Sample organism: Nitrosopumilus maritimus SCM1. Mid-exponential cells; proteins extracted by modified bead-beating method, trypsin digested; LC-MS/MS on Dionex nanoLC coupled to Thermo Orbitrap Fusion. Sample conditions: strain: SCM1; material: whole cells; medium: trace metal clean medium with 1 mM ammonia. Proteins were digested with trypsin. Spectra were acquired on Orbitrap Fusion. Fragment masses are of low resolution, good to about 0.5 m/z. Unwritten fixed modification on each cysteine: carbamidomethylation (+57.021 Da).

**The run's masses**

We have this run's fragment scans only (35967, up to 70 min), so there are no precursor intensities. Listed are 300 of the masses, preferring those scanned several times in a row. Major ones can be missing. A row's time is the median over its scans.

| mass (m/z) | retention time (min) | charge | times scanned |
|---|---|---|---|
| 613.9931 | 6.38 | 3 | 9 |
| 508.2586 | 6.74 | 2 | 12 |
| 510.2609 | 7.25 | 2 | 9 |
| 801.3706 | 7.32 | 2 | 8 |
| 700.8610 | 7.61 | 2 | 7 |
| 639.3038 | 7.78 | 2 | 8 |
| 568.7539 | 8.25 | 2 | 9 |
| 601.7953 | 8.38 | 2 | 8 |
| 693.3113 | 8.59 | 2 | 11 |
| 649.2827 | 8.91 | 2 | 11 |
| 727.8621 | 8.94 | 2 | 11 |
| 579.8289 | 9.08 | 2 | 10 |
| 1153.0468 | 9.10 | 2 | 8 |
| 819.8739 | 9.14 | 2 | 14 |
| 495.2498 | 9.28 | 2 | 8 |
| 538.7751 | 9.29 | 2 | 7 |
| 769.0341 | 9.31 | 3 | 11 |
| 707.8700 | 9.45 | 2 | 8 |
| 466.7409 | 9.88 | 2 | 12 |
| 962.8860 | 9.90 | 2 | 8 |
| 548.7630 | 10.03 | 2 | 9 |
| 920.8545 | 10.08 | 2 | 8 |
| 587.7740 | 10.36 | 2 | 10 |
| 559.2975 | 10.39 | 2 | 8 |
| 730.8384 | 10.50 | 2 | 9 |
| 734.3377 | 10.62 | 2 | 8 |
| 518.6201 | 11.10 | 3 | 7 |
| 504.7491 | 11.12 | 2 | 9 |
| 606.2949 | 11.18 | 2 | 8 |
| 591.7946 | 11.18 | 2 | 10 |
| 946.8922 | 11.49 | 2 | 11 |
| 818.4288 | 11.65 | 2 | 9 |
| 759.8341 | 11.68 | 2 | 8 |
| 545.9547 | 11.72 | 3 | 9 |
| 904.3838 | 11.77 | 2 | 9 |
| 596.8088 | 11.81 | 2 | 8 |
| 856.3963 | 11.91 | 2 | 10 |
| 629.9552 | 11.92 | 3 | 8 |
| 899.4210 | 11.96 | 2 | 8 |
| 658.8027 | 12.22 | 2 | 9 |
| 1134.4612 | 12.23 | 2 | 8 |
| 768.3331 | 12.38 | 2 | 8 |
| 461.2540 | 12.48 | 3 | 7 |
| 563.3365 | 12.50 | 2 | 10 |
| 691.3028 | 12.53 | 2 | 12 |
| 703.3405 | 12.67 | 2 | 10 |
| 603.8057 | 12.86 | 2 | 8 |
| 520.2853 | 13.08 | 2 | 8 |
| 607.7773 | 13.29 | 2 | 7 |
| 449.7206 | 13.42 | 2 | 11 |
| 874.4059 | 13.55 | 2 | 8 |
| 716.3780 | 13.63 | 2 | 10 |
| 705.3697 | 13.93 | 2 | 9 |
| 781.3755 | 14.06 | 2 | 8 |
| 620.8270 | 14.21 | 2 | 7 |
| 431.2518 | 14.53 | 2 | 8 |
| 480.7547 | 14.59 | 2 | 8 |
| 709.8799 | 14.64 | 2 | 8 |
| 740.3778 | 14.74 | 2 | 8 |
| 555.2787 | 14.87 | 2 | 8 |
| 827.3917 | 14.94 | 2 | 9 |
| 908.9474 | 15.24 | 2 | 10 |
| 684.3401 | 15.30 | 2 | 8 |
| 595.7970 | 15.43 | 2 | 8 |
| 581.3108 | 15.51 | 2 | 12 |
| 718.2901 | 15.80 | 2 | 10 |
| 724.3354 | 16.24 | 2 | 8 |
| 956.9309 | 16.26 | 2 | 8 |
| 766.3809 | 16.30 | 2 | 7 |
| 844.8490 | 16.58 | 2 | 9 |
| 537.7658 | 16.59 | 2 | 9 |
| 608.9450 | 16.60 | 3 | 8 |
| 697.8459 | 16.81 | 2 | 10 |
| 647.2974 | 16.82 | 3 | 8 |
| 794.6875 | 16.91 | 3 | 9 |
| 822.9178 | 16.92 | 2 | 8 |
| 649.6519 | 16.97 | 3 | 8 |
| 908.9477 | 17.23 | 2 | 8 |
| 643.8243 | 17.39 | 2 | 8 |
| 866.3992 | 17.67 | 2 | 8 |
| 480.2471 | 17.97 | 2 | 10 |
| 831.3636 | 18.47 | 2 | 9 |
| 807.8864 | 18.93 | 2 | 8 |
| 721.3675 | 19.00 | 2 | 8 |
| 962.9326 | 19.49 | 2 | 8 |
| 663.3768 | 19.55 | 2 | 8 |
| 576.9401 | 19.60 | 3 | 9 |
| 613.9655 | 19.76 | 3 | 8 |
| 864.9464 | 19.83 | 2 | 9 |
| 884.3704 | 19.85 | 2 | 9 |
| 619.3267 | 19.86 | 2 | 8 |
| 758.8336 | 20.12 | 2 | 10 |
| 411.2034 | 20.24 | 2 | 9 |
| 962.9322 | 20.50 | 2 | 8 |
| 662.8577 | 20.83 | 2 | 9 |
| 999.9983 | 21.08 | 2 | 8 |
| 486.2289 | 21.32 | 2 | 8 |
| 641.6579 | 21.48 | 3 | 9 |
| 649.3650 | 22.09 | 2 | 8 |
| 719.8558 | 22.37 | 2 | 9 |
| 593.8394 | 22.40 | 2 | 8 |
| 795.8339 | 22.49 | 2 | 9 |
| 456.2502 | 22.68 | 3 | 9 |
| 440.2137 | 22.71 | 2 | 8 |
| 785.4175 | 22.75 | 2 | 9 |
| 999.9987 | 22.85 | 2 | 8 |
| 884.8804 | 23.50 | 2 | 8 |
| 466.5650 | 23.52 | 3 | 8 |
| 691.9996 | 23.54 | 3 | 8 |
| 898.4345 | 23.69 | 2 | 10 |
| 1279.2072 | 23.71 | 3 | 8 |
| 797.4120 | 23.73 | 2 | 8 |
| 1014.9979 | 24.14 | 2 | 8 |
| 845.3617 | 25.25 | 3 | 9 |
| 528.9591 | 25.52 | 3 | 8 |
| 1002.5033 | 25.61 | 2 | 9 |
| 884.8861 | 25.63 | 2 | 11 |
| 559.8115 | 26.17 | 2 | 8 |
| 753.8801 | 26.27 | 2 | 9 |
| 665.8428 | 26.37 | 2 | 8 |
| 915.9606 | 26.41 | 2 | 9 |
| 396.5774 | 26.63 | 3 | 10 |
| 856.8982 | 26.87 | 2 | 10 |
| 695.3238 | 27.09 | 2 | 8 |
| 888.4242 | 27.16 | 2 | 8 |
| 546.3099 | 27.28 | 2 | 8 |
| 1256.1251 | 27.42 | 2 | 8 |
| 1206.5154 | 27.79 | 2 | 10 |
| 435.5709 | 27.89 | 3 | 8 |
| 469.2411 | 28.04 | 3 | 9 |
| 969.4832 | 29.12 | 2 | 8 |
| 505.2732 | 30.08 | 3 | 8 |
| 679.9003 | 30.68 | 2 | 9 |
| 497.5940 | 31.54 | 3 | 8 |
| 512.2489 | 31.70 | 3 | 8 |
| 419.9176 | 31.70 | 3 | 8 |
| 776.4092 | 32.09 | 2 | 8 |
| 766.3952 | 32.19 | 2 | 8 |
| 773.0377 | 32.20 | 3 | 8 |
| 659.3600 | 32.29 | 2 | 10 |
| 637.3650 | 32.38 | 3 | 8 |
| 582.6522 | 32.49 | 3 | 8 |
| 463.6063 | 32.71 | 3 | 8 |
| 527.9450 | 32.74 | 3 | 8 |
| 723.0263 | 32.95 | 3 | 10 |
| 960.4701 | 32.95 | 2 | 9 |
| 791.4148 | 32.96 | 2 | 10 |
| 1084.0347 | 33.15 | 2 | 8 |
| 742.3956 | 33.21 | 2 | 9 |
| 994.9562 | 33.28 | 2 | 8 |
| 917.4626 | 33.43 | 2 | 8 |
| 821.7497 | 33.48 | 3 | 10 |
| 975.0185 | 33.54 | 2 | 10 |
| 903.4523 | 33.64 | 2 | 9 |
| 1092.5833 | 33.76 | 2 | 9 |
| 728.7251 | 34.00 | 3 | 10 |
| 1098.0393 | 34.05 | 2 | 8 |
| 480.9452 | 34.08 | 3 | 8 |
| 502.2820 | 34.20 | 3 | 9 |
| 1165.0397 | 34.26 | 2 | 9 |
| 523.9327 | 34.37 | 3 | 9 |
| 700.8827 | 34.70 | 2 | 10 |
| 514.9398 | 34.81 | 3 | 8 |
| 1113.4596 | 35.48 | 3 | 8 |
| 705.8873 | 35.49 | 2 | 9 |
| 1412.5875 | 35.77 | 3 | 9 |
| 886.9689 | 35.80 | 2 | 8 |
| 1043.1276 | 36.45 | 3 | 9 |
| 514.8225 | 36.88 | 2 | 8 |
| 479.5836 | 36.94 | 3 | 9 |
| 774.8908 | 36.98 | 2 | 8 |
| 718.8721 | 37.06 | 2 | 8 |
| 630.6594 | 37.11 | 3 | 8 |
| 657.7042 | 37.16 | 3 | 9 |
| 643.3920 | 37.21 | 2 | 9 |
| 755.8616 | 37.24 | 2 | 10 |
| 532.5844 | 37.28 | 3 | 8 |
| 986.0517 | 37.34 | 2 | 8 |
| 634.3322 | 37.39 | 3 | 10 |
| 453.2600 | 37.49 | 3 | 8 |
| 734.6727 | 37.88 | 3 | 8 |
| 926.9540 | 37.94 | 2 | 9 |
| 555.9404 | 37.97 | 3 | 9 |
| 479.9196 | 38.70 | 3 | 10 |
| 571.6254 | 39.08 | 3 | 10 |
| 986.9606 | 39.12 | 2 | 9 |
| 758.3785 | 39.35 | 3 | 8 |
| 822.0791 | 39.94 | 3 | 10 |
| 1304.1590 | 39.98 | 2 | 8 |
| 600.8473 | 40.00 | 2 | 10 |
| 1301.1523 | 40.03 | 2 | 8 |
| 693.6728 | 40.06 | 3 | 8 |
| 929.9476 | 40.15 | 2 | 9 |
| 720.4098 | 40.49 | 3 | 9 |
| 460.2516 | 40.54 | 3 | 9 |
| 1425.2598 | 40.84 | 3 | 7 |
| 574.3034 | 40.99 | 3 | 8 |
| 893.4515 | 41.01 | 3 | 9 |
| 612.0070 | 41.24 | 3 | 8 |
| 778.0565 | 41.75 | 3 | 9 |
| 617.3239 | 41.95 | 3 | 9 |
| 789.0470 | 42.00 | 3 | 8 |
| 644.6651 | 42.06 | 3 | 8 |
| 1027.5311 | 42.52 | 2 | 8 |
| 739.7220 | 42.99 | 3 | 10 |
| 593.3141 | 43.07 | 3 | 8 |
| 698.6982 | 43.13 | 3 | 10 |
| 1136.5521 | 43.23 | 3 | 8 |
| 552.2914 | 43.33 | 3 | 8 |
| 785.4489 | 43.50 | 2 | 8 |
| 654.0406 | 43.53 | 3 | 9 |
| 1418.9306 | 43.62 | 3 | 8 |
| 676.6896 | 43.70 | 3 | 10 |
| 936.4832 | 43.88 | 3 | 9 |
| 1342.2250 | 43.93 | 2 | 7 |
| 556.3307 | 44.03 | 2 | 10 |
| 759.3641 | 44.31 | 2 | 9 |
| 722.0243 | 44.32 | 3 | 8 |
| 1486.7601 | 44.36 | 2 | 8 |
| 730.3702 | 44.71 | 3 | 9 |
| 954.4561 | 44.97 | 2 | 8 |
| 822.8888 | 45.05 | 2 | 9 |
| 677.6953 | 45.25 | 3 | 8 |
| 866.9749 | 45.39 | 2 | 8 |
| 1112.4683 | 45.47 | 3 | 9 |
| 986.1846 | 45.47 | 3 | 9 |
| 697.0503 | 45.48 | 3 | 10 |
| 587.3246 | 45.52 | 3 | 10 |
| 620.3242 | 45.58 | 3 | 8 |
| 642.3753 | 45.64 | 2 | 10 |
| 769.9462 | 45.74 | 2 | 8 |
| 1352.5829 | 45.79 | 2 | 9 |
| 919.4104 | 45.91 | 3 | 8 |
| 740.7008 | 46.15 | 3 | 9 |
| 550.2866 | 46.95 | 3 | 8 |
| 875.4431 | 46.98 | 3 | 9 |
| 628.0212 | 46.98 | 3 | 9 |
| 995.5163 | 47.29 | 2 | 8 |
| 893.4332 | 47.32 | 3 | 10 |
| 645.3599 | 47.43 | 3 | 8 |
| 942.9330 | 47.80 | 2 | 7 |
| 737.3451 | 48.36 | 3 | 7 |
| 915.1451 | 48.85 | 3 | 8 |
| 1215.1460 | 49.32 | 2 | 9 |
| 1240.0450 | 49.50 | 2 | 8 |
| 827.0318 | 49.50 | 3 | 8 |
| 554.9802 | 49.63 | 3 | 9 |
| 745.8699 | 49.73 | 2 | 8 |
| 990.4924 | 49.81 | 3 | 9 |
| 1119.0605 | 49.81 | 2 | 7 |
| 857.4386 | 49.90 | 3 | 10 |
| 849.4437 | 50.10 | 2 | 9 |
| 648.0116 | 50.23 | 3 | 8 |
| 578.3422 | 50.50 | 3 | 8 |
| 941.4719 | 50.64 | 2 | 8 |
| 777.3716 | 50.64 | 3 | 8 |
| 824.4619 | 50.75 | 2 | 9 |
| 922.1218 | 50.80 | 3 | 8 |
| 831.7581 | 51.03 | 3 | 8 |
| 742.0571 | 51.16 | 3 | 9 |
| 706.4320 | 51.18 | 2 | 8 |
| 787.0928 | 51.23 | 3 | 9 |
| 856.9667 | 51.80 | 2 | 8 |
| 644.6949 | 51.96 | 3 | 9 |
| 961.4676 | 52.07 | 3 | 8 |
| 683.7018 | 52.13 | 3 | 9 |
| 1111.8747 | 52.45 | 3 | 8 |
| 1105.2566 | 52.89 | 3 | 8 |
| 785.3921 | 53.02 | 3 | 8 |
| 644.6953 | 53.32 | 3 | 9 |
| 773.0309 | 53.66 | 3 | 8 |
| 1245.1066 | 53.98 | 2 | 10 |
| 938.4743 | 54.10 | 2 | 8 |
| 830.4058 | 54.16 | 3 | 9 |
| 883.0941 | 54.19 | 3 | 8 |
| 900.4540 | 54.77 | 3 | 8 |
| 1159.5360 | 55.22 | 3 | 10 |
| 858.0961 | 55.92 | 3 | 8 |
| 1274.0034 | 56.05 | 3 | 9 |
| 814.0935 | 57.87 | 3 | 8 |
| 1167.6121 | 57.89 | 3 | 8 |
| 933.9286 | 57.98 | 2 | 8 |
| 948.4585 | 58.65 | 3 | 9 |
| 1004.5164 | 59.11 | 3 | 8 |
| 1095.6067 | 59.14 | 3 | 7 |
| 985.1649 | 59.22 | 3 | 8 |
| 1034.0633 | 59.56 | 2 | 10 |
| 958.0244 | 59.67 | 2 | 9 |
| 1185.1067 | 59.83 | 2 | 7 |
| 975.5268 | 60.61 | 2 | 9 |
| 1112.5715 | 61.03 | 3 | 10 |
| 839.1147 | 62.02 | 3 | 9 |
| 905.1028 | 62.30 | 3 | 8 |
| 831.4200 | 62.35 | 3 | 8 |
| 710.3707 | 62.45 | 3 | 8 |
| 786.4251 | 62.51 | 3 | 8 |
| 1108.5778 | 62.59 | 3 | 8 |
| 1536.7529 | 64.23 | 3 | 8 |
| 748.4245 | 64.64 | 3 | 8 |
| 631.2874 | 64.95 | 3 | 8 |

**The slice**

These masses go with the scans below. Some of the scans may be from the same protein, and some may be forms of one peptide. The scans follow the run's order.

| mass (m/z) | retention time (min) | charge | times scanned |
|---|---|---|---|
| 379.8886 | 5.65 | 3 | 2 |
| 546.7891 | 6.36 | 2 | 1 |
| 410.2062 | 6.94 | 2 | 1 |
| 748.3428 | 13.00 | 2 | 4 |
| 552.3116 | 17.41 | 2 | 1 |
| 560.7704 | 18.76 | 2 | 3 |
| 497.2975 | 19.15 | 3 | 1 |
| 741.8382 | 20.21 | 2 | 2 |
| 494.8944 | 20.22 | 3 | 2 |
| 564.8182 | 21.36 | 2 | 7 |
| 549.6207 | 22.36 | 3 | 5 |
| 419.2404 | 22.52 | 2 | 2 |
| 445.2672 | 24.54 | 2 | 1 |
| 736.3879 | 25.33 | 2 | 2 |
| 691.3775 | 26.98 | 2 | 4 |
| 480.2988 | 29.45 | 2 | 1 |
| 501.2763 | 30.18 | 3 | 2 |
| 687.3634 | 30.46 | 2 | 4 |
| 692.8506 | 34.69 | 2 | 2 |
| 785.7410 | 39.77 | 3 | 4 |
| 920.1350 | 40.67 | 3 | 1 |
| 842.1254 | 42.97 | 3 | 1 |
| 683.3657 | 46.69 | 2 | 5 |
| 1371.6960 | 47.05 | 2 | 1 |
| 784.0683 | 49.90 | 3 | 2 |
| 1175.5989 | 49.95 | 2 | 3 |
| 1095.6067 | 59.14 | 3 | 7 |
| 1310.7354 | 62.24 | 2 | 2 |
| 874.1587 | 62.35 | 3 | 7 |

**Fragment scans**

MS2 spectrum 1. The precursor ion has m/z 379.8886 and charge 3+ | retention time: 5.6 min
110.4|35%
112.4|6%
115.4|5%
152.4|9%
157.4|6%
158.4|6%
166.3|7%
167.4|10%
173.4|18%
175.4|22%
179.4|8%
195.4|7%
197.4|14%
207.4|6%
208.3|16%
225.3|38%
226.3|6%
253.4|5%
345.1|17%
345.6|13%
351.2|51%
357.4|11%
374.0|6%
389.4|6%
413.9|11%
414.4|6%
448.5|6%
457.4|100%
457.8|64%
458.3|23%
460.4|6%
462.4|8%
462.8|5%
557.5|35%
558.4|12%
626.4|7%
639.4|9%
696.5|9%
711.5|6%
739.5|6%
Putative IDs:
- SHSIRPATLR, probability 99%
From: Small ribosomal subunit protein uS15 (rps15, A9A4V0)
Identified fragments:
110.4: imm(H)
175.4: y1
195.4: y3²⁺
197.4: a2
207.4: b2-H2O
225.3: b2
351.2: y9³⁺
357.4: y6²⁺
389.4: y3
413.9: y7²⁺
448.5: y8-H2O²⁺
457.4: y8²⁺
460.4: y4
557.5: y5
558.4: y5+i

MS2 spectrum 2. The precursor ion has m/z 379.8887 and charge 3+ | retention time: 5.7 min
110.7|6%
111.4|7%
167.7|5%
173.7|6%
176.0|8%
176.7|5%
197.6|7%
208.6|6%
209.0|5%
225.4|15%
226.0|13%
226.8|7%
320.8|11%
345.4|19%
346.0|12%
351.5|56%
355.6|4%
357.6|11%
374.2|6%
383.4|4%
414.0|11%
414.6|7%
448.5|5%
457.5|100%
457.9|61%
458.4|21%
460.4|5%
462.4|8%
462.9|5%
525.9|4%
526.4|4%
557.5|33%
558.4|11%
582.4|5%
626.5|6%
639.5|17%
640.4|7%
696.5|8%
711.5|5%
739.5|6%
The same precursor as scan 1 and at about the same time. The peaks in common include that scan's y4, y5, y6²⁺, y7²⁺ and y8²⁺.
Putative IDs:
- SHSIRPATLR, probability 99%
From: Small ribosomal subunit protein uS15 (rps15, A9A4V0)
Identified fragments:
357.6: y6²⁺
414.0: y7²⁺
457.5: y8²⁺
460.4: y4
525.9: y9²⁺
557.5: y5
558.4: y5+i
696.5: y6-NH3

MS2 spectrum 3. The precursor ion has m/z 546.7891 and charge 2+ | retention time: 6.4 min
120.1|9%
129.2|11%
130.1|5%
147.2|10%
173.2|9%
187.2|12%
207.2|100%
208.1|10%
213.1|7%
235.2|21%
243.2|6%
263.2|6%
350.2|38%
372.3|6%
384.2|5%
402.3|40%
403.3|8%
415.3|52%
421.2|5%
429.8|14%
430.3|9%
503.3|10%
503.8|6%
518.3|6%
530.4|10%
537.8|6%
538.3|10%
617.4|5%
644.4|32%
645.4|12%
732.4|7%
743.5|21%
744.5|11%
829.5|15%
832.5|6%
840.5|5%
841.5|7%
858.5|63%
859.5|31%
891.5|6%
Putative IDs:
- SFDVNKPGTK, probability 99%
From: protein-synthesizing GTPase (Nmar_0072, A9A111)
Identified fragments:
120.1: imm(F)
129.2: y1-H2O
147.2: y1
207.2: a2
235.2: b2
350.2: b3
372.3: y7²⁺
384.2: y4-H2O
402.3: y4
403.3: y4+i
421.2: a4
429.8: y8²⁺
503.3: y9²⁺
530.4: y5
537.8: p-H2O²⁺
644.4: y6
645.4: y6+i
743.5: y7
744.5: y7+i
840.5: y8-H2O
841.5: y8-NH3
858.5: y8
859.5: y8+i

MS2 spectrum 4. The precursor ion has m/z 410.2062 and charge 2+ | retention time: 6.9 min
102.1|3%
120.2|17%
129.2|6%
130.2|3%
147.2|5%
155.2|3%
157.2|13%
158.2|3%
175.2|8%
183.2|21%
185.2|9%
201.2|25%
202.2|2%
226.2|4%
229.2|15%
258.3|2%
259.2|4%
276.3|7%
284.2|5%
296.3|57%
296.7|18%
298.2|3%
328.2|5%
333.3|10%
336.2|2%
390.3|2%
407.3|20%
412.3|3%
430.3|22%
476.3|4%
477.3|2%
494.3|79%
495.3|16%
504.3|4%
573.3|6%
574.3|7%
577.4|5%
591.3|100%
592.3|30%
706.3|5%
Putative IDs:
- LDPSMTR, probability 99%
From: protein-synthesizing GTPase (Nmar_0072, A9A111)
Identified fragments:
157.2: y1-H2O
175.2: y1
201.2: a2
229.2: b2
258.3: y2-H2O
259.2: y2-NH3
276.3: y2
296.3: y5²⁺
298.2: a3
390.3: y3-NH3
407.3: y3
476.3: y4-H2O
494.3: y4
495.3: y4+i
573.3: y5-H2O
574.3: y5-NH3
591.3: y5
592.3: y5+i
706.3: y6

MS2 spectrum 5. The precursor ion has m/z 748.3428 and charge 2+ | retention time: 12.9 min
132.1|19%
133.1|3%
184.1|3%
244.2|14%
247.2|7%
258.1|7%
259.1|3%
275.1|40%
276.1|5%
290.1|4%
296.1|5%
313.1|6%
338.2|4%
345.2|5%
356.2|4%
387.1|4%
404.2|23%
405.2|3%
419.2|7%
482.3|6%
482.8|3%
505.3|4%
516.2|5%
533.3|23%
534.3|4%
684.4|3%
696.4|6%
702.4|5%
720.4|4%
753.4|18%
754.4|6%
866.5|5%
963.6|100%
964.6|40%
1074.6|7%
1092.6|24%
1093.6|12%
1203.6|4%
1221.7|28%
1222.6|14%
Putative IDs:
- NCEEPLGYSTTPK, probability 99%
From: protein-synthesizing GTPase (Nmar_0072, A9A111)
Identified fragments:
244.2: y2
247.2: a2
258.1: b2-NH3
275.1: b2
345.2: y3
387.1: b3-NH3
404.2: b3
405.2: b3+i
482.3: y9²⁺
505.3: a4
516.2: b4-NH3
533.3: b4 or y5
696.4: y6
753.4: y7
754.4: y7+i
866.5: y8
963.6: y9
964.6: y9+i
1074.6: y10-H2O
1092.6: y10
1093.6: y10+i
1203.6: y11-H2O
1221.7: y11
1222.6: y11+i

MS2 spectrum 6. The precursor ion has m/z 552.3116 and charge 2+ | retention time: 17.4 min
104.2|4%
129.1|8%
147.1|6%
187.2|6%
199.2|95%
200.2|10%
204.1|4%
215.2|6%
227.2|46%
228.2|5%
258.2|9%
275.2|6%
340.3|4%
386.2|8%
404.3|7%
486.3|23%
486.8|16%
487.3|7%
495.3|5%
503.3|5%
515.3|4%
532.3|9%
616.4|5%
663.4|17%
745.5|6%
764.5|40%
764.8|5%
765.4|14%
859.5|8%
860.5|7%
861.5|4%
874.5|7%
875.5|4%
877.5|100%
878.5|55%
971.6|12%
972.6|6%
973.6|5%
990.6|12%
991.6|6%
Putative IDs:
- IILTMQEQK, probability 99%
From: Histidine--tRNA ligase (Nmar_0236, A9A304)
Identified fragments:
104.2: imm(M)
129.1: y1-H2O
147.1: y1
199.2: a2
227.2: b2
275.2: y2
340.3: b3
386.2: y3-H2O
404.3: y3
486.8: y8-H2O²⁺
515.3: y4-NH3
532.3: y4
663.4: y5
764.5: y6
859.5: y7-H2O
877.5: y7
878.5: y7+i
990.6: y8
991.6: y8+i

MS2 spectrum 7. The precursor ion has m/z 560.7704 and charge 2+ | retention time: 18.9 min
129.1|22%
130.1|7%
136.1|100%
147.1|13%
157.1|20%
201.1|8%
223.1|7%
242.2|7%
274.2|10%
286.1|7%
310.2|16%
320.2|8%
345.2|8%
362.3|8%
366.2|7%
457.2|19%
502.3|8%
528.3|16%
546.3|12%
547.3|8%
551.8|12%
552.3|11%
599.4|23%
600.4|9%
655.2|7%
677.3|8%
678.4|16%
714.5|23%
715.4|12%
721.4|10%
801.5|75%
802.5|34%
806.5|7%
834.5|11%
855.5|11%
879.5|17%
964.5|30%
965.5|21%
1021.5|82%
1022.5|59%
Putative IDs:
- VGYSDAAFYK, probability 99%
From: protein-synthesizing GTPase (Nmar_0072, A9A111)
Identified fragments:
129.1: a2 or y1-H2O
136.1: imm(Y)
147.1: y1
157.1: b2
310.2: y2
320.2: b3
457.2: y3
502.3: y9-H2O²⁺
528.3: y4
551.8: p-H2O²⁺
599.4: y5
600.4: y5+i
714.5: y6
715.4: y6+i
801.5: y7
802.5: y7+i
964.5: y8
965.5: y8+i
1021.5: y9
1022.5: y9+i

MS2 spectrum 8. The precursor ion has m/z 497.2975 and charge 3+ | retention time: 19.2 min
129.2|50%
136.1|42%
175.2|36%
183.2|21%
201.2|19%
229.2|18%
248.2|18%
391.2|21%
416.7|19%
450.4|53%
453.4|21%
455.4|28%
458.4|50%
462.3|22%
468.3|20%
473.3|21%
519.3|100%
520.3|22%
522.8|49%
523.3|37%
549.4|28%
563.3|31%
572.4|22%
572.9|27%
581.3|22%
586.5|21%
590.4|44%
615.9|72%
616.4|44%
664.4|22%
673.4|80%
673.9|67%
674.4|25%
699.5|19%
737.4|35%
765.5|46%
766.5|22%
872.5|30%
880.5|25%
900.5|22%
Putative IDs:
- DQHSIPLIKPITK, probability 99%
From: Small ribosomal subunit protein uS15 (rps15, A9A4V0)
Identified fragments:
129.2: y1-H2O
248.2: y2
455.4: y8²⁺
458.4: y4
468.3: b4
563.3: b5-H2O
581.3: b5
586.5: y5
699.5: y6

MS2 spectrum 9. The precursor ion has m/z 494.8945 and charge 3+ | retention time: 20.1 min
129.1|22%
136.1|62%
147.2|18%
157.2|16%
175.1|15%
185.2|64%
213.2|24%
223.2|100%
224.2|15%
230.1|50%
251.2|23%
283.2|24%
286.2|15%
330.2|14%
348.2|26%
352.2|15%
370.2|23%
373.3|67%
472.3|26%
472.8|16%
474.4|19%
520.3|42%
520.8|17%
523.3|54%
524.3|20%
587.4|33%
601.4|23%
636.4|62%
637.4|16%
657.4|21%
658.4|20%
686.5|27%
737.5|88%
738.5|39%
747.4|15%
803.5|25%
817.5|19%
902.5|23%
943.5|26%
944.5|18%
Putative IDs:
- DNYFGTQFHPEK, probability 90%
From: Imidazole glycerol phosphate synthase subunit HisH (hisH, A9A5X2)
Identified fragments:
129.1: y1-H2O
136.1: imm(Y)
147.2: y1
213.2: b2-NH3
230.1: b2
373.3: y3
472.3: y8²⁺
523.3: b4-NH3
524.3: b4-NH3+i
657.4: y5
943.5: y8
944.5: y8+i

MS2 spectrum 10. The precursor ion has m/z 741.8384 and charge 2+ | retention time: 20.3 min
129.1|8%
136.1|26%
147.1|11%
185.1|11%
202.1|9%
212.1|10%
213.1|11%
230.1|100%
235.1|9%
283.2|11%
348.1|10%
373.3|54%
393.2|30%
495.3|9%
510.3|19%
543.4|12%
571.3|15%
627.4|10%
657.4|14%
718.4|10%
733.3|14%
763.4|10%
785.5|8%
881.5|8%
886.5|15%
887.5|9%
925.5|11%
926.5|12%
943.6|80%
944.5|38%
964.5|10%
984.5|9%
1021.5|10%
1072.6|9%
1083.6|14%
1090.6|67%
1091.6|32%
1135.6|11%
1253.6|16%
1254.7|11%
The same neutral mass as scan 9, in a different charge state and at about the same time. The peaks in common include that scan's b2, y1, y3, y5 and y8.
Putative IDs:
- DNYFGTQFHPEK, probability 99%
From: Imidazole glycerol phosphate synthase subunit HisH (hisH, A9A5X2)
Identified fragments:
129.1: y1-H2O
136.1: imm(Y)
147.1: y1
202.1: a2
212.1: b2-H2O
213.1: b2-NH3
230.1: b2
373.3: y3
393.2: b3
510.3: y4
627.4: y10²⁺
657.4: y5
785.5: y6
886.5: y7
887.5: y7+i
925.5: y8-H2O
926.5: y8-NH3
943.6: y8
944.5: y8+i
1072.6: y9-H2O
1090.6: y9
1091.6: y9+i
1253.6: y10
1254.7: y10+i

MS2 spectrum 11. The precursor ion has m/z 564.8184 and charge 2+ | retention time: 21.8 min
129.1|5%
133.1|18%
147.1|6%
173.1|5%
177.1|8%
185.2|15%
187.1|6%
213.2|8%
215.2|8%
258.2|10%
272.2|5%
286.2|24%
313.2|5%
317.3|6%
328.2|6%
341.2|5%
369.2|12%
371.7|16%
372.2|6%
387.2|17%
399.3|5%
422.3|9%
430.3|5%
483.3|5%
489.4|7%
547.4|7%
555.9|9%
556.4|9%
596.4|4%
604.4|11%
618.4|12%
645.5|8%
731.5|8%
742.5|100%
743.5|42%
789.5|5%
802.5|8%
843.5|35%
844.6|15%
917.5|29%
Putative IDs:
- DGLTPSQIGIK, probability 99%
From: Small ribosomal subunit protein uS15 (rps15, A9A4V0)
Identified fragments:
129.1: y1-H2O
147.1: y1
173.1: b2
258.2: a3
286.2: b3
317.3: y3
369.2: b4-H2O
371.7: y7²⁺
387.2: b4
422.3: y8²⁺
430.3: y4
555.9: p-H2O²⁺
645.5: y6
742.5: y7
743.5: y7+i
843.5: y8
844.6: y8+i

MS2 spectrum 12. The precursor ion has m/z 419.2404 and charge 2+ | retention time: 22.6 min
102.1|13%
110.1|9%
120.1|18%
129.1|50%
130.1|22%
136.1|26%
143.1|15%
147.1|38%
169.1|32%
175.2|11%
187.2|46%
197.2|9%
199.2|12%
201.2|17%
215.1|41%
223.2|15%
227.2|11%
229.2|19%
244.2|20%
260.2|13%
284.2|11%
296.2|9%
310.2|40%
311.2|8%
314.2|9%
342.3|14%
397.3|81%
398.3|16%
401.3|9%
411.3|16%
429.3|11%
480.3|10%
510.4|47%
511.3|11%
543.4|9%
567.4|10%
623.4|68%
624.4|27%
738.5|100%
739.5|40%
Putative IDs:
- VDLLSYK, probability 99%
From: protein-synthesizing GTPase (Nmar_0072, A9A111)
Identified fragments:
129.1: y1-H2O
136.1: imm(Y)
147.1: y1
187.2: a2
197.2: b2-H2O
215.1: b2
310.2: y2
397.3: y3
398.3: y3+i
510.4: y4
511.3: y4+i
623.4: y5
624.4: y5+i
738.5: y6
739.5: y6+i

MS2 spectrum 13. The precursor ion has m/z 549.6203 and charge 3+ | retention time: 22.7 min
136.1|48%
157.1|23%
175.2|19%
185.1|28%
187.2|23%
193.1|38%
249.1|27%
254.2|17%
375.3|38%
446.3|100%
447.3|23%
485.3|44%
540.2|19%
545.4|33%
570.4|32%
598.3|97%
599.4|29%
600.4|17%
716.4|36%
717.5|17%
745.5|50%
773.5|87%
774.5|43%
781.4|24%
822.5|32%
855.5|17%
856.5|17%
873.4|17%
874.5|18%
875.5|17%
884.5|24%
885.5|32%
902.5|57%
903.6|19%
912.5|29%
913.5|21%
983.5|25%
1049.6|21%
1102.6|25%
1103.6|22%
Putative IDs:
- RPACIFEGGNVALSR, probability 99%
From: protein-synthesizing GTPase (Nmar_0072, A9A111)
Identified fragments:
157.1: y1-H2O
175.2: y1
254.2: b2
375.3: y3
446.3: y4
447.3: y4+i
485.3: b4
545.4: y5
570.4: a5
598.3: b5
599.4: b5+i
716.4: y7
717.5: y7+i
745.5: b6
773.5: y8
774.5: y8+i
874.5: b7
884.5: y9-H2O
902.5: y9
903.6: y9+i
1049.6: y10
1102.6: b10
1103.6: b10+i

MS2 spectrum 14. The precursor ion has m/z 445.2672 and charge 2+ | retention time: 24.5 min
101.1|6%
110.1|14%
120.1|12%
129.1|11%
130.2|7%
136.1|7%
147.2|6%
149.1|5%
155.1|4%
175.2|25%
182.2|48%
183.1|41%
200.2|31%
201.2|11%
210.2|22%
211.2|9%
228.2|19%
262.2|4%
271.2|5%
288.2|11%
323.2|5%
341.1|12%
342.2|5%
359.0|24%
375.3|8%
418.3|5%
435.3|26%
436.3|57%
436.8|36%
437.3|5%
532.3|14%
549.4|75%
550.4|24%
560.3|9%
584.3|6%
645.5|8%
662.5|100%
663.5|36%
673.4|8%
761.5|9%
Putative IDs:
- QVINFIR, probability 99%
From: PH domain-containing protein (Nmar_0006, A9A4Z7)
Identified fragments:
101.1: a1
120.1: imm(F)
175.2: y1
200.2: a2
210.2: b2-H2O
228.2: b2
271.2: y2-NH3
288.2: y2
323.2: b3-H2O
418.3: y3-NH3
435.3: y3
436.3: p-H2O²⁺
532.3: y4-NH3
549.4: y4
550.4: y4+i
584.3: b5-H2O
645.5: y5-NH3
662.5: y5
663.5: y5+i
761.5: y6

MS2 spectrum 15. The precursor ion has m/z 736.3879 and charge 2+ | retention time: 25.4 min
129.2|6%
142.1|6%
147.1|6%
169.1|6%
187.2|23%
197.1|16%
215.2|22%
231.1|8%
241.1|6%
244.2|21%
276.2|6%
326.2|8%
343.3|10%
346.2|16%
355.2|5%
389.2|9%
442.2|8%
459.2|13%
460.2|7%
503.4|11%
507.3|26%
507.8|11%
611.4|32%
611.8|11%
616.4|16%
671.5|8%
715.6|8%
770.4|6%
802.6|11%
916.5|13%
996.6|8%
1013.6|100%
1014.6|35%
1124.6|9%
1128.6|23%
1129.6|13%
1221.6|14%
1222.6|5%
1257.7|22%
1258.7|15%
Putative IDs:
- LTEDPNSVLNLEK, probability 99%
From: Histidine--tRNA ligase (Nmar_0236, A9A304)
Identified fragments:
129.2: y1-H2O
147.1: y1
187.2: a2
197.1: b2-H2O
215.2: b2
276.2: y2
326.2: b3-H2O
389.2: y3
442.2: b4-NH3
459.2: b4
503.4: y4
507.3: y9²⁺
616.4: y5
715.6: y6
802.6: y7
916.5: y8
996.6: y9-NH3
1013.6: y9
1014.6: y9+i
1128.6: y10
1129.6: y10+i
1257.7: y11
1258.7: y11+i

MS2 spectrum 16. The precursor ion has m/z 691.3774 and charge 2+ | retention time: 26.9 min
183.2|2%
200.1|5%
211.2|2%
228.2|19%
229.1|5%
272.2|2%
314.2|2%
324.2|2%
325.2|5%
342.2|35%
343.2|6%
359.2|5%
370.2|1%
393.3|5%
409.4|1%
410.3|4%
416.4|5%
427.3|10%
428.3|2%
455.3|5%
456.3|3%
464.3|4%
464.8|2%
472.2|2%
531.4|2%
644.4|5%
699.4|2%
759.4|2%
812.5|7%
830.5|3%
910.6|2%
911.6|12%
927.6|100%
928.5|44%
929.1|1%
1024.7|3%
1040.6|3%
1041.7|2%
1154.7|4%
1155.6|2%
Putative IDs:
- LNNIPADIDLAGR, probability 99%
From: Histidine--tRNA ligase (Nmar_0236, A9A304)
Identified fragments:
200.1: a2
211.2: b2-NH3
228.2: b2
314.2: a3
324.2: b3-H2O
325.2: b3-NH3
342.2: b3
416.4: y4
427.3: a4
455.3: b4
464.3: y9²⁺
531.4: y5
644.4: y6
812.5: y8-H2O
830.5: y8
927.6: y9
928.5: y9+i
1040.6: y10
1041.7: y10+i
1154.7: y11
1155.6: y11+i

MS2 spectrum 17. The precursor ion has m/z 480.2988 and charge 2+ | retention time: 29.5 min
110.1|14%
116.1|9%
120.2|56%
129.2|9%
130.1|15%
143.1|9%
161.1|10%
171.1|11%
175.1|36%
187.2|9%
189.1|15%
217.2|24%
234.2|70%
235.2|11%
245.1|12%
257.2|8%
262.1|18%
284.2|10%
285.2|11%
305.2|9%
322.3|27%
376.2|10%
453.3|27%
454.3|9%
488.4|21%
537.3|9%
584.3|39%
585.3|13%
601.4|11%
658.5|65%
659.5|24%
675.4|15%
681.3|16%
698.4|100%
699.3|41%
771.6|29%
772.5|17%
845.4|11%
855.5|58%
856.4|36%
Putative IDs:
- STLGLSIIR, probability 99%
From: Oligopeptide/dipeptide ABC transporter, ATPase subunit (Nmar_1064, A9A4I2)
Identified fragments:
161.1: a2
171.1: b2-H2O
175.1: y1
189.1: b2
284.2: b3-H2O
488.4: y4
601.4: y5
658.5: y6
659.5: y6+i
771.6: y7
772.5: y7+i

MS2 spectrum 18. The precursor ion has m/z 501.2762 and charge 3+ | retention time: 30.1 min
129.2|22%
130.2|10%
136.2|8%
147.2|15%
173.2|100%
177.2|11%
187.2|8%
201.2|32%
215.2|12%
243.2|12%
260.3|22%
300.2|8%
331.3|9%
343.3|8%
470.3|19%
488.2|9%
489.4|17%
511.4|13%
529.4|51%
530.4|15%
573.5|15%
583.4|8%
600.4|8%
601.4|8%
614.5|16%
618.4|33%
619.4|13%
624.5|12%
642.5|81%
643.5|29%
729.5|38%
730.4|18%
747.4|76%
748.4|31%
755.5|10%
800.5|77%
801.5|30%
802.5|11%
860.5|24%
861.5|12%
Putative IDs:
- KTIGEILEENDLK, probability 99%
From: Small ribosomal subunit protein uS15 (rps15, A9A4V0)
Identified fragments:
129.2: y1-H2O
147.2: y1
243.2: y2-NH3
260.3: y2
343.3: b3
489.4: y4
511.4: b5-H2O
529.4: b5
530.4: b5+i
600.4: y5-H2O
601.4: y5-NH3
618.4: y5
619.4: y5+i
624.5: b6-H2O
642.5: b6
643.5: b6+i
747.4: y6
748.4: y6+i
755.5: b7
860.5: y7
861.5: y7+i

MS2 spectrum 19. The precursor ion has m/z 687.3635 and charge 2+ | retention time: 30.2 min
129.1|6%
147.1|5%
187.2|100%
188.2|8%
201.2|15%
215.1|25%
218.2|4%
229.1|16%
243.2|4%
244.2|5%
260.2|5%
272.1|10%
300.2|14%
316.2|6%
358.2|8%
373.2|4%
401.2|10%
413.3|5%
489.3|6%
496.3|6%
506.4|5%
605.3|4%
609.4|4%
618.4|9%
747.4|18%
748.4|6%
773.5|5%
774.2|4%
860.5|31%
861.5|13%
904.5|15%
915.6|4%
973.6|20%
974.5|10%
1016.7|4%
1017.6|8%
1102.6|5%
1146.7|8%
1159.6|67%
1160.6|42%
Relative to scan 18, this peptide measures about 128.09 Da lighter. Recurring here: that scan's y1, y2, y4, y5, y6 and y7. Moved by the same mass: that scan's b3 to 215.1 (b2 here), b5 to 401.2 (b4 here).
Putative IDs:
- TIGEILEENDLK, probability 99%
From: Small ribosomal subunit protein uS15 (rps15, A9A4V0)
Identified fragments:
129.1: y1-H2O
147.1: y1
187.2: a2
215.1: b2
243.2: y2-NH3
244.2: a3
260.2: y2
272.1: b3
358.2: y3-NH3
373.2: a4
401.2: b4
489.3: y4
496.3: b5-H2O
609.4: b6-H2O
618.4: y5
747.4: y6
748.4: y6+i
860.5: y7
861.5: y7+i
973.6: y8
974.5: y8+i
1102.6: y9
1159.6: y10
1160.6: y10+i

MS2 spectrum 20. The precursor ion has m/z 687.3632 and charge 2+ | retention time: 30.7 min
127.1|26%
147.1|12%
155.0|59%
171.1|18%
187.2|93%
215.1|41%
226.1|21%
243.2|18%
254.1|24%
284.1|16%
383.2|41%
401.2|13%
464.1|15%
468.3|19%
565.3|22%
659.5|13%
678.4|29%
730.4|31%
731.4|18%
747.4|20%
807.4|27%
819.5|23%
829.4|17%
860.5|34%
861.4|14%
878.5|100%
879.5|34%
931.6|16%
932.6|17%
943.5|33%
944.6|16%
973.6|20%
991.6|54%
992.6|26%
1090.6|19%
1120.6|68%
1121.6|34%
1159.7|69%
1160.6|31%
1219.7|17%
The same precursor as scan 19 and at about the same time. Recurring here: that scan's b2, b4, y1, y6, y7, y8 and y10.
Putative IDs:
- TIGEILEENDLK, probability 90%
From: Small ribosomal subunit protein uS15 (rps15, A9A4V0)
Identified fragments:
147.1: y1
187.2: a2
215.1: b2
243.2: y2-NH3
254.1: b3-H2O
383.2: b4-H2O
401.2: b4
678.4: p-H2O²⁺
730.4: y6-NH3
731.4: y6-NH3+i
747.4: y6
860.5: y7
861.4: y7+i
973.6: y8
1159.7: y10
1160.6: y10+i

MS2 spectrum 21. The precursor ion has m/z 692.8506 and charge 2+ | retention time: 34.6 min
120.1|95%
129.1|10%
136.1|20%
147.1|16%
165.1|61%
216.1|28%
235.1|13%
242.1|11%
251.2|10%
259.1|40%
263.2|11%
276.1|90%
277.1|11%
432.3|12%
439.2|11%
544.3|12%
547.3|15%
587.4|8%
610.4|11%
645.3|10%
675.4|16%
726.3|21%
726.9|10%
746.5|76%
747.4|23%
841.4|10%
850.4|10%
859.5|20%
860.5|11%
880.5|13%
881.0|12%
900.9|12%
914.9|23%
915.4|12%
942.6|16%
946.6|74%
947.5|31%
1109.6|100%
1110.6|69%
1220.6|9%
Putative IDs:
- FQYSIAQDWVK, probability 99%
From: PH domain-containing protein (Nmar_0006, A9A4Z7)
Identified fragments:
129.1: y1-H2O
136.1: imm(Y)
147.1: y1
259.1: b2-NH3
276.1: b2
432.3: y3
439.2: b3
547.3: y4
610.4: y10-H2O²⁺
675.4: y5
746.5: y6
747.4: y6+i
841.4: y7-H2O
859.5: y7
860.5: y7+i
946.6: y8
947.5: y8+i
1109.6: y9
1110.6: y9+i
1220.6: b10-H2O or y10-NH3

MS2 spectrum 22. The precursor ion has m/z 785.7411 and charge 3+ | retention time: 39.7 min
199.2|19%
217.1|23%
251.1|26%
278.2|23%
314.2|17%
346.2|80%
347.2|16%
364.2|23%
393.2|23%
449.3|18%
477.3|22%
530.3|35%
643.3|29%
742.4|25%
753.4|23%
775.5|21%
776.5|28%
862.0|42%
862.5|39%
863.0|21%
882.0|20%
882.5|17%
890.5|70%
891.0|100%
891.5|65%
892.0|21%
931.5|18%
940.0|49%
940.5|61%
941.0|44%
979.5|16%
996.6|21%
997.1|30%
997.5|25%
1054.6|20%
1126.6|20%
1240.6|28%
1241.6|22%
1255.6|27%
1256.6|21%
Putative IDs:
- YSIIVGPQELENGNVVLHDMK, probability 99%
From: Histidine--tRNA ligase (Nmar_0236, A9A304)
Identified fragments:
251.1: b2
278.2: y2
346.2: b3-H2O
364.2: b3
393.2: y3
449.3: a4
477.3: b4
530.3: y4
643.3: y5
742.4: y6
862.0: y15²⁺
890.5: y16²⁺
940.0: y17²⁺
996.6: y18²⁺
1126.6: y10
1255.6: y11
1256.6: y11+i

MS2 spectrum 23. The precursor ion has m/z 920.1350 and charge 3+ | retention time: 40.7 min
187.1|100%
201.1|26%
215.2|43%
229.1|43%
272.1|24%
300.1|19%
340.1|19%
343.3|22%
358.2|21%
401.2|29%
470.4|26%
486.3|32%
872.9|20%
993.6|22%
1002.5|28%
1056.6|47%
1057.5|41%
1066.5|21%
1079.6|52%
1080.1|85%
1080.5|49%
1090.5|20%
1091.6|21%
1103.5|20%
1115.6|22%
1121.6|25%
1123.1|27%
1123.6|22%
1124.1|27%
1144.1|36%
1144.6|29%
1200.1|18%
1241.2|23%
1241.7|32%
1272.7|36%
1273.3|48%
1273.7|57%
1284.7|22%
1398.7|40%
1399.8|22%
Compared with scan 19, the neutral mass is about 1384.67 Da heavier. Recurring here: scan 19's b2, b3 and b4.
Putative IDs:
- TIGEILEENDLKAEM[Oxidation]PEDLENIVK, probability 90%
From: Small ribosomal subunit protein uS15 (rps15, A9A4V0)
Identified fragments:
187.1: a2
201.1: b4²⁺
215.2: b2
229.1: y2-NH3
272.1: b3
358.2: y6²⁺
401.2: b4
1056.6: y9
1066.5: y18²⁺
1123.1: y19²⁺
1272.7: y22²⁺

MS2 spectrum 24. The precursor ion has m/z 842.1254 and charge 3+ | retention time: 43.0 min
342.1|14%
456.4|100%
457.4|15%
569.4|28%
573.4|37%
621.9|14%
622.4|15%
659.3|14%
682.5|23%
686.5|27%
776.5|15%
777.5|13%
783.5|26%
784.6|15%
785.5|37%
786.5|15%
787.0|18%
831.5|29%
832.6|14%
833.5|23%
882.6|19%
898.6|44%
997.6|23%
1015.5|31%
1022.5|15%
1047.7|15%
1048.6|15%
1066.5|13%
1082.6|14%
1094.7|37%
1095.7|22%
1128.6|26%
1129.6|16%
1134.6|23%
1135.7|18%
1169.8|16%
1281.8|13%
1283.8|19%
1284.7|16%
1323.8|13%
Putative IDs:
- SQEGKEEGLGIINGDVIVLPDTLK, probability 99%
From: Imidazole glycerol phosphate synthase subunit HisH (hisH, A9A5X2)
Identified fragments:
573.4: y5
659.3: b6
686.5: y6
785.5: y7
786.5: y7+i
898.6: y8
997.6: y9
1015.5: b10
1082.6: b21²⁺
1094.7: y10-H2O
1128.6: b11
1129.6: b11+i
1169.8: y11
1283.8: y12
1284.7: y12+i

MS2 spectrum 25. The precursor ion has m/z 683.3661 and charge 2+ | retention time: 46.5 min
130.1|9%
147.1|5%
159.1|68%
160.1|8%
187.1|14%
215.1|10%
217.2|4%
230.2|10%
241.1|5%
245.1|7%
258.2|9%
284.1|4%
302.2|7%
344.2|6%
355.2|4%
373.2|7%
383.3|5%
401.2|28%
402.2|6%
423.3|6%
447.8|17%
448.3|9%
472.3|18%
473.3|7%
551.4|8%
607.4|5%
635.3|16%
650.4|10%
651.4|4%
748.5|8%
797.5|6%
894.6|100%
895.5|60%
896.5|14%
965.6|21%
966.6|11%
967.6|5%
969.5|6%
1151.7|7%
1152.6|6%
Putative IDs:
- VDWAPFVQYIK, probability 99%
From: PH domain-containing protein (Nmar_0006, A9A4Z7)
Identified fragments:
130.1: y1-NH3
147.1: y1
159.1: imm(W)
187.1: a2
215.1: b2
373.2: a3
383.3: b3-H2O
401.2: b3
402.2: b3+i
423.3: y3
447.8: y7²⁺
472.3: b4
473.3: b4+i
650.4: y5
651.4: y5+i
894.6: y7
895.5: y7+i
965.6: y8
966.6: y8+i
1151.7: y9
1152.6: y9+i

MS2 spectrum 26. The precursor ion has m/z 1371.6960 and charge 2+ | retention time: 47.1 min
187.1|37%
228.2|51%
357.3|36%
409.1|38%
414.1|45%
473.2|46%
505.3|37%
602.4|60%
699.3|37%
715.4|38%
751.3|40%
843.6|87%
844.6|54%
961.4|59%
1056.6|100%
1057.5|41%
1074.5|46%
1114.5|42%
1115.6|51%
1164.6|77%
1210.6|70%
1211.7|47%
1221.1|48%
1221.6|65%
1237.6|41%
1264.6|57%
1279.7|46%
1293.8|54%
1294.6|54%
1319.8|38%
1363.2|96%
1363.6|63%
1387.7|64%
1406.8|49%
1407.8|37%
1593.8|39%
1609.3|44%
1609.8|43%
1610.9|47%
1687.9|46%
Putative IDs:
- TIGEILEENDLKAEMPEDLENIVK, probability 90%
From: Small ribosomal subunit protein uS15 (rps15, A9A4V0)
Identified fragments:
187.1: a2
228.2: y2-H2O
473.2: y4
602.4: y5
715.4: y6
1056.6: y9
1057.5: y9+i
1114.5: b10
1210.6: b11-NH3
1211.7: b11-NH3+i
1264.6: y22²⁺
1387.7: y12

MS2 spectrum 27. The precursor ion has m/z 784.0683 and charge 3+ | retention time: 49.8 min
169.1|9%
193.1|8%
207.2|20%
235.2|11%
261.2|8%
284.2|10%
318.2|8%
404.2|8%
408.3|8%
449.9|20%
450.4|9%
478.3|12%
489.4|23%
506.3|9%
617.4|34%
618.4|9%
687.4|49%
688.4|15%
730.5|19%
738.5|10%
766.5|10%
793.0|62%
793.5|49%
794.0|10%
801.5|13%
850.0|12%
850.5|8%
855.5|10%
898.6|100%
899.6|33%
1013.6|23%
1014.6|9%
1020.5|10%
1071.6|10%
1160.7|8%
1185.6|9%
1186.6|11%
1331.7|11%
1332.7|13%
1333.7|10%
Putative IDs:
- GYDGIFLPGVGNFDPAIQSINR, probability 90%
From: Imidazole glycerol phosphate synthase subunit HisH (hisH, A9A5X2)
Identified fragments:
193.1: a2
318.2: b3-H2O
449.9: y8²⁺
478.3: a5
489.4: y4
506.3: b5
617.4: y5
618.4: y5+i
730.5: y6
738.5: a7
766.5: b7 or b15-H2O²⁺
793.0: y15²⁺
801.5: y7
898.6: y8
899.6: y8+i
1013.6: y9
1014.6: y9+i
1160.7: y10
1331.7: y12

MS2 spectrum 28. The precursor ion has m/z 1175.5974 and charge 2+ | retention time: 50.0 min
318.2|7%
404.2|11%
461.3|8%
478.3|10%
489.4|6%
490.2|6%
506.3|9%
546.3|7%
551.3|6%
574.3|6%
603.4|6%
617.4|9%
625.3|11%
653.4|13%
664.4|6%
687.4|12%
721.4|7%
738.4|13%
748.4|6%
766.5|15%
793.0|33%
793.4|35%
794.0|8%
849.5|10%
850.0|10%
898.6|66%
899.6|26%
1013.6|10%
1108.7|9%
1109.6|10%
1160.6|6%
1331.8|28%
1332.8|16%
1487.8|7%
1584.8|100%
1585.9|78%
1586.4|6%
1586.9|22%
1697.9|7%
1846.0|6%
Same neutral mass as scan 27, at another charge and at about the same time. Shared peaks include that scan's b5, y4, y5, y8, y9, y10, y12 and y15²⁺.
Putative IDs:
- GYDGIFLPGVGNFDPAIQSINR, probability 90%
From: Imidazole glycerol phosphate synthase subunit HisH (hisH, A9A5X2)
Identified fragments:
318.2: b3-H2O
478.3: a5
489.4: y4
506.3: b5
617.4: y5
625.3: a6
653.4: b6
738.4: a7
748.4: b7-H2O
766.5: b7
793.0: y15²⁺
849.5: y16²⁺
898.6: y8
899.6: y8+i
1013.6: y9
1160.6: y10
1331.8: y12
1332.8: y12+i
1487.8: y14
1584.8: y15
1585.9: y15+i
1697.9: y16

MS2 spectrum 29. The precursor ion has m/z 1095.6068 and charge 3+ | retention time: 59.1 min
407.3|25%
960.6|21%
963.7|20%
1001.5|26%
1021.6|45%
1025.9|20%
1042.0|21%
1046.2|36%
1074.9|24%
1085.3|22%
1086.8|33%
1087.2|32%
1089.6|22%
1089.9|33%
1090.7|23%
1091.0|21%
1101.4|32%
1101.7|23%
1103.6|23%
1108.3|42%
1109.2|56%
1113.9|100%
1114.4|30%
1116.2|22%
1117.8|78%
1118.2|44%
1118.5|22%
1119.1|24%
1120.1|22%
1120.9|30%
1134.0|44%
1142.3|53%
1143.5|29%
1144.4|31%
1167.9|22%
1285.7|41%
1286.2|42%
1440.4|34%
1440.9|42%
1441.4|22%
Putative IDs:
- NYEPLVTEITSLGTAAGIVESVKPGGLVAIGTK, probability 60%
- another sequence or form, probability 40%
From: protein-synthesizing GTPase (Nmar_0072, A9A111), if the peptide is right
Identified fragments:
407.3: b3
960.6: y30³⁺
1089.9: p-H2O³⁺
1113.9: y24²⁺
1143.5: b10-NH3

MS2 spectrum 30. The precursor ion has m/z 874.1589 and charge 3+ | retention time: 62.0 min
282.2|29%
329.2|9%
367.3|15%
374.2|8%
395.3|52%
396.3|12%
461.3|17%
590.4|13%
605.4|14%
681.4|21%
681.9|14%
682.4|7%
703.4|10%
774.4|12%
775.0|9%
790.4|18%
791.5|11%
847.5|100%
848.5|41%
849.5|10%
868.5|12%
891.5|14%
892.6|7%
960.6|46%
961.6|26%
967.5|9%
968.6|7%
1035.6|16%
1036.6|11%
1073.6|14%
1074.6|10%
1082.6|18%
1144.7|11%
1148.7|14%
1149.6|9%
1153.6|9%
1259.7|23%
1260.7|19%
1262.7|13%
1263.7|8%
Putative IDs:
- APIIPISAQSGLNVDALIGSIESNIK, probability 99%
From: protein-synthesizing GTPase (Nmar_0072, A9A111)
Identified fragments:
282.2: b3
367.3: a4
374.2: y3
395.3: b4
396.3: b4+i
461.3: y4
590.4: y5
605.4: b6
681.4: b14²⁺
703.4: y6
774.4: b16²⁺
790.4: y7
791.5: y7+i
847.5: y8
848.5: y8+i
868.5: p-H2O³⁺
891.5: b9
892.6: b9+i
960.6: y9
1035.6: b11
1036.6: b11+i
1073.6: y10
1074.6: y10+i
1144.7: y11
1148.7: b12
1149.6: b12+i
1259.7: y12
1260.7: y12+i
1262.7: b13
1263.7: b13+i

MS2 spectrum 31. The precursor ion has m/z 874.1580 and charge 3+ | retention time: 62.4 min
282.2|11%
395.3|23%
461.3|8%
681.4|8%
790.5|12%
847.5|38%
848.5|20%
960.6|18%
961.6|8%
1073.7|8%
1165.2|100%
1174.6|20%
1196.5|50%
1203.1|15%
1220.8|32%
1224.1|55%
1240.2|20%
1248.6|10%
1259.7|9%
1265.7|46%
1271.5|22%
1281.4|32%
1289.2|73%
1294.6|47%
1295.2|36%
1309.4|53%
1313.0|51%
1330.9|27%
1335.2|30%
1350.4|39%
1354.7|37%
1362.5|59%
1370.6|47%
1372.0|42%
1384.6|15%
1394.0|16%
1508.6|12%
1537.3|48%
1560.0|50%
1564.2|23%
Same precursor as scan 30 and at about the same time. The peaks in common include scan 30's b4, b14²⁺, y4, y7, y8, y9, y10 and y12.
Putative IDs:
- APIIPISAQSGLNVDALIGSIESNIK, probability 90%
From: protein-synthesizing GTPase (Nmar_0072, A9A111)
Identified fragments:
282.2: b3
395.3: b4
461.3: y4
681.4: b14²⁺
790.5: y7
847.5: y8
848.5: y8+i
960.6: y9
1073.7: y10
1259.7: y12

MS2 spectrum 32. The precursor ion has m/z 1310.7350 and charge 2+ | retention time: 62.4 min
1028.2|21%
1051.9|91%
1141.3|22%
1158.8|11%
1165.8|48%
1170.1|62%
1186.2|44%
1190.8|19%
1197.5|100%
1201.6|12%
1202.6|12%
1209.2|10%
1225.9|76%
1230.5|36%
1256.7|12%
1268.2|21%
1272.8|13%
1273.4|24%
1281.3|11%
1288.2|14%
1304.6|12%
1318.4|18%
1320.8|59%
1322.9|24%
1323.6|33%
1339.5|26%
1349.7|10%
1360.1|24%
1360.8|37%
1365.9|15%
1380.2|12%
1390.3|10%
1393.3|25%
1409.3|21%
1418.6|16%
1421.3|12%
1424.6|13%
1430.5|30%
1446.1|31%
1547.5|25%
Putative IDs:
- APIIPISAQSGLNVDALIGSIESNIK, probability 60%
- another sequence or form, probability 40%
From: protein-synthesizing GTPase (Nmar_0072, A9A111), if the peptide is right
Identified fragments:
1170.1: y23²⁺

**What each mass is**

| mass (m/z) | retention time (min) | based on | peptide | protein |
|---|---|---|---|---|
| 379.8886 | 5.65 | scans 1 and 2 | SHSIRPATLR | rps15 |
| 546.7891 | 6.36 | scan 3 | SFDVNKPGTK | protein-synthesizing GTPase (A9A111) |
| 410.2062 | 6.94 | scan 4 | LDPSMTR | protein-synthesizing GTPase (A9A111) |
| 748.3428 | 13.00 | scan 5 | NCEEPLGYSTTPK | protein-synthesizing GTPase (A9A111) |
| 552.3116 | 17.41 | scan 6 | IILTMQEQK | Histidine--tRNA ligase (A9A304) |
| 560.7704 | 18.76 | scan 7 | VGYSDAAFYK | protein-synthesizing GTPase (A9A111) |
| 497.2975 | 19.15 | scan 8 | DQHSIPLIKPITK | rps15 |
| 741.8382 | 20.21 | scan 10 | DNYFGTQFHPEK | hisH |
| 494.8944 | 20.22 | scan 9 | DNYFGTQFHPEK | hisH |
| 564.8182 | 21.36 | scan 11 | DGLTPSQIGIK | rps15 |
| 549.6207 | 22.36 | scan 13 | RPACIFEGGNVALSR | protein-synthesizing GTPase (A9A111) |
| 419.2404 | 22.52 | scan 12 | VDLLSYK | protein-synthesizing GTPase (A9A111) |
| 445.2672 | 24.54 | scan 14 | QVINFIR | PH domain-containing protein (A9A4Z7) |
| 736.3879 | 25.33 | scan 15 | LTEDPNSVLNLEK | Histidine--tRNA ligase (A9A304) |
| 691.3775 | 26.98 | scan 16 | LNNIPADIDLAGR | Histidine--tRNA ligase (A9A304) |
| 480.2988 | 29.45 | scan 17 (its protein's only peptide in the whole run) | STLGLSIIR | Oligopeptide/dipeptide ABC transporter, ATPase subunit (A9A4I2) (rests on one peptide) |
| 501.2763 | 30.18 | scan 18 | KTIGEILEENDLK | rps15 |
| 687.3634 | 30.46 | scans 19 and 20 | TIGEILEENDLK | rps15 |
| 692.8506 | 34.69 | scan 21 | FQYSIAQDWVK | PH domain-containing protein (A9A4Z7) |
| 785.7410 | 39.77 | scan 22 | YSIIVGPQELENGNVVLHDMK | Histidine--tRNA ligase (A9A304) |
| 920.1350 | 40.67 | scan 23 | TIGEILEENDLKAEM[Oxidation]PEDLENIVK | rps15 |
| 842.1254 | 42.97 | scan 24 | SQEGKEEGLGIINGDVIVLPDTLK | hisH |
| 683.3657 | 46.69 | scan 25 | VDWAPFVQYIK | PH domain-containing protein (A9A4Z7) |
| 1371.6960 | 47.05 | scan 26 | TIGEILEENDLKAEMPEDLENIVK | rps15 |
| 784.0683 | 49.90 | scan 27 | GYDGIFLPGVGNFDPAIQSINR | hisH |
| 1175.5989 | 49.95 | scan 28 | GYDGIFLPGVGNFDPAIQSINR | hisH |
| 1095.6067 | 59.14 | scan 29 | NYEPLVTEITSLGTAAGIVESVKPGGLVAIGTK (uncertain) | protein-synthesizing GTPase (A9A111), if the peptide is right |
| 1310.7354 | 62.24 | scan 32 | APIIPISAQSGLNVDALIGSIESNIK (uncertain) | protein-synthesizing GTPase (A9A111), if the peptide is right |
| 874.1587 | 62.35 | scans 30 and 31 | APIIPISAQSGLNVDALIGSIESNIK | protein-synthesizing GTPase (A9A111) |

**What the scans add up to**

- Scans 1, 2, 8, 11, 18, 19, 20, 23 and 26: 6 peptides of Small ribosomal subunit protein uS15 (rps15, A9A4V0). These scans cover residues 12-21, 43-53 and 56-93 of its 149 residues.
- Scans 3, 4, 5, 7, 12, 13, 30 and 31: 7 peptides of protein-synthesizing GTPase (Nmar_0072, A9A111). These scans cover residues 60-69, 72-84, 160-166, 187-212, 229-238, 308-314 and 391-405 of its 420 residues. Scans 29 and 32 may belong here too.
- Scans 6, 15, 16 and 22: 4 peptides of Histidine--tRNA ligase (Nmar_0236, A9A304). These scans cover residues 316-324, 356-368, 382-402 and 414-426 of its 427 residues.
- Scans 9, 10, 24, 27 and 28: 3 peptides of Imidazole glycerol phosphate synthase subunit HisH (hisH, A9A5X2). These scans cover residues 39-60, 88-111 and 171-182 of its 200 residues.
- Scans 14, 21 and 25: 3 peptides of PH domain-containing protein (Nmar_0006, A9A4Z7). These scans cover residues 58-64, 124-134 and 146-156 of its 163 residues.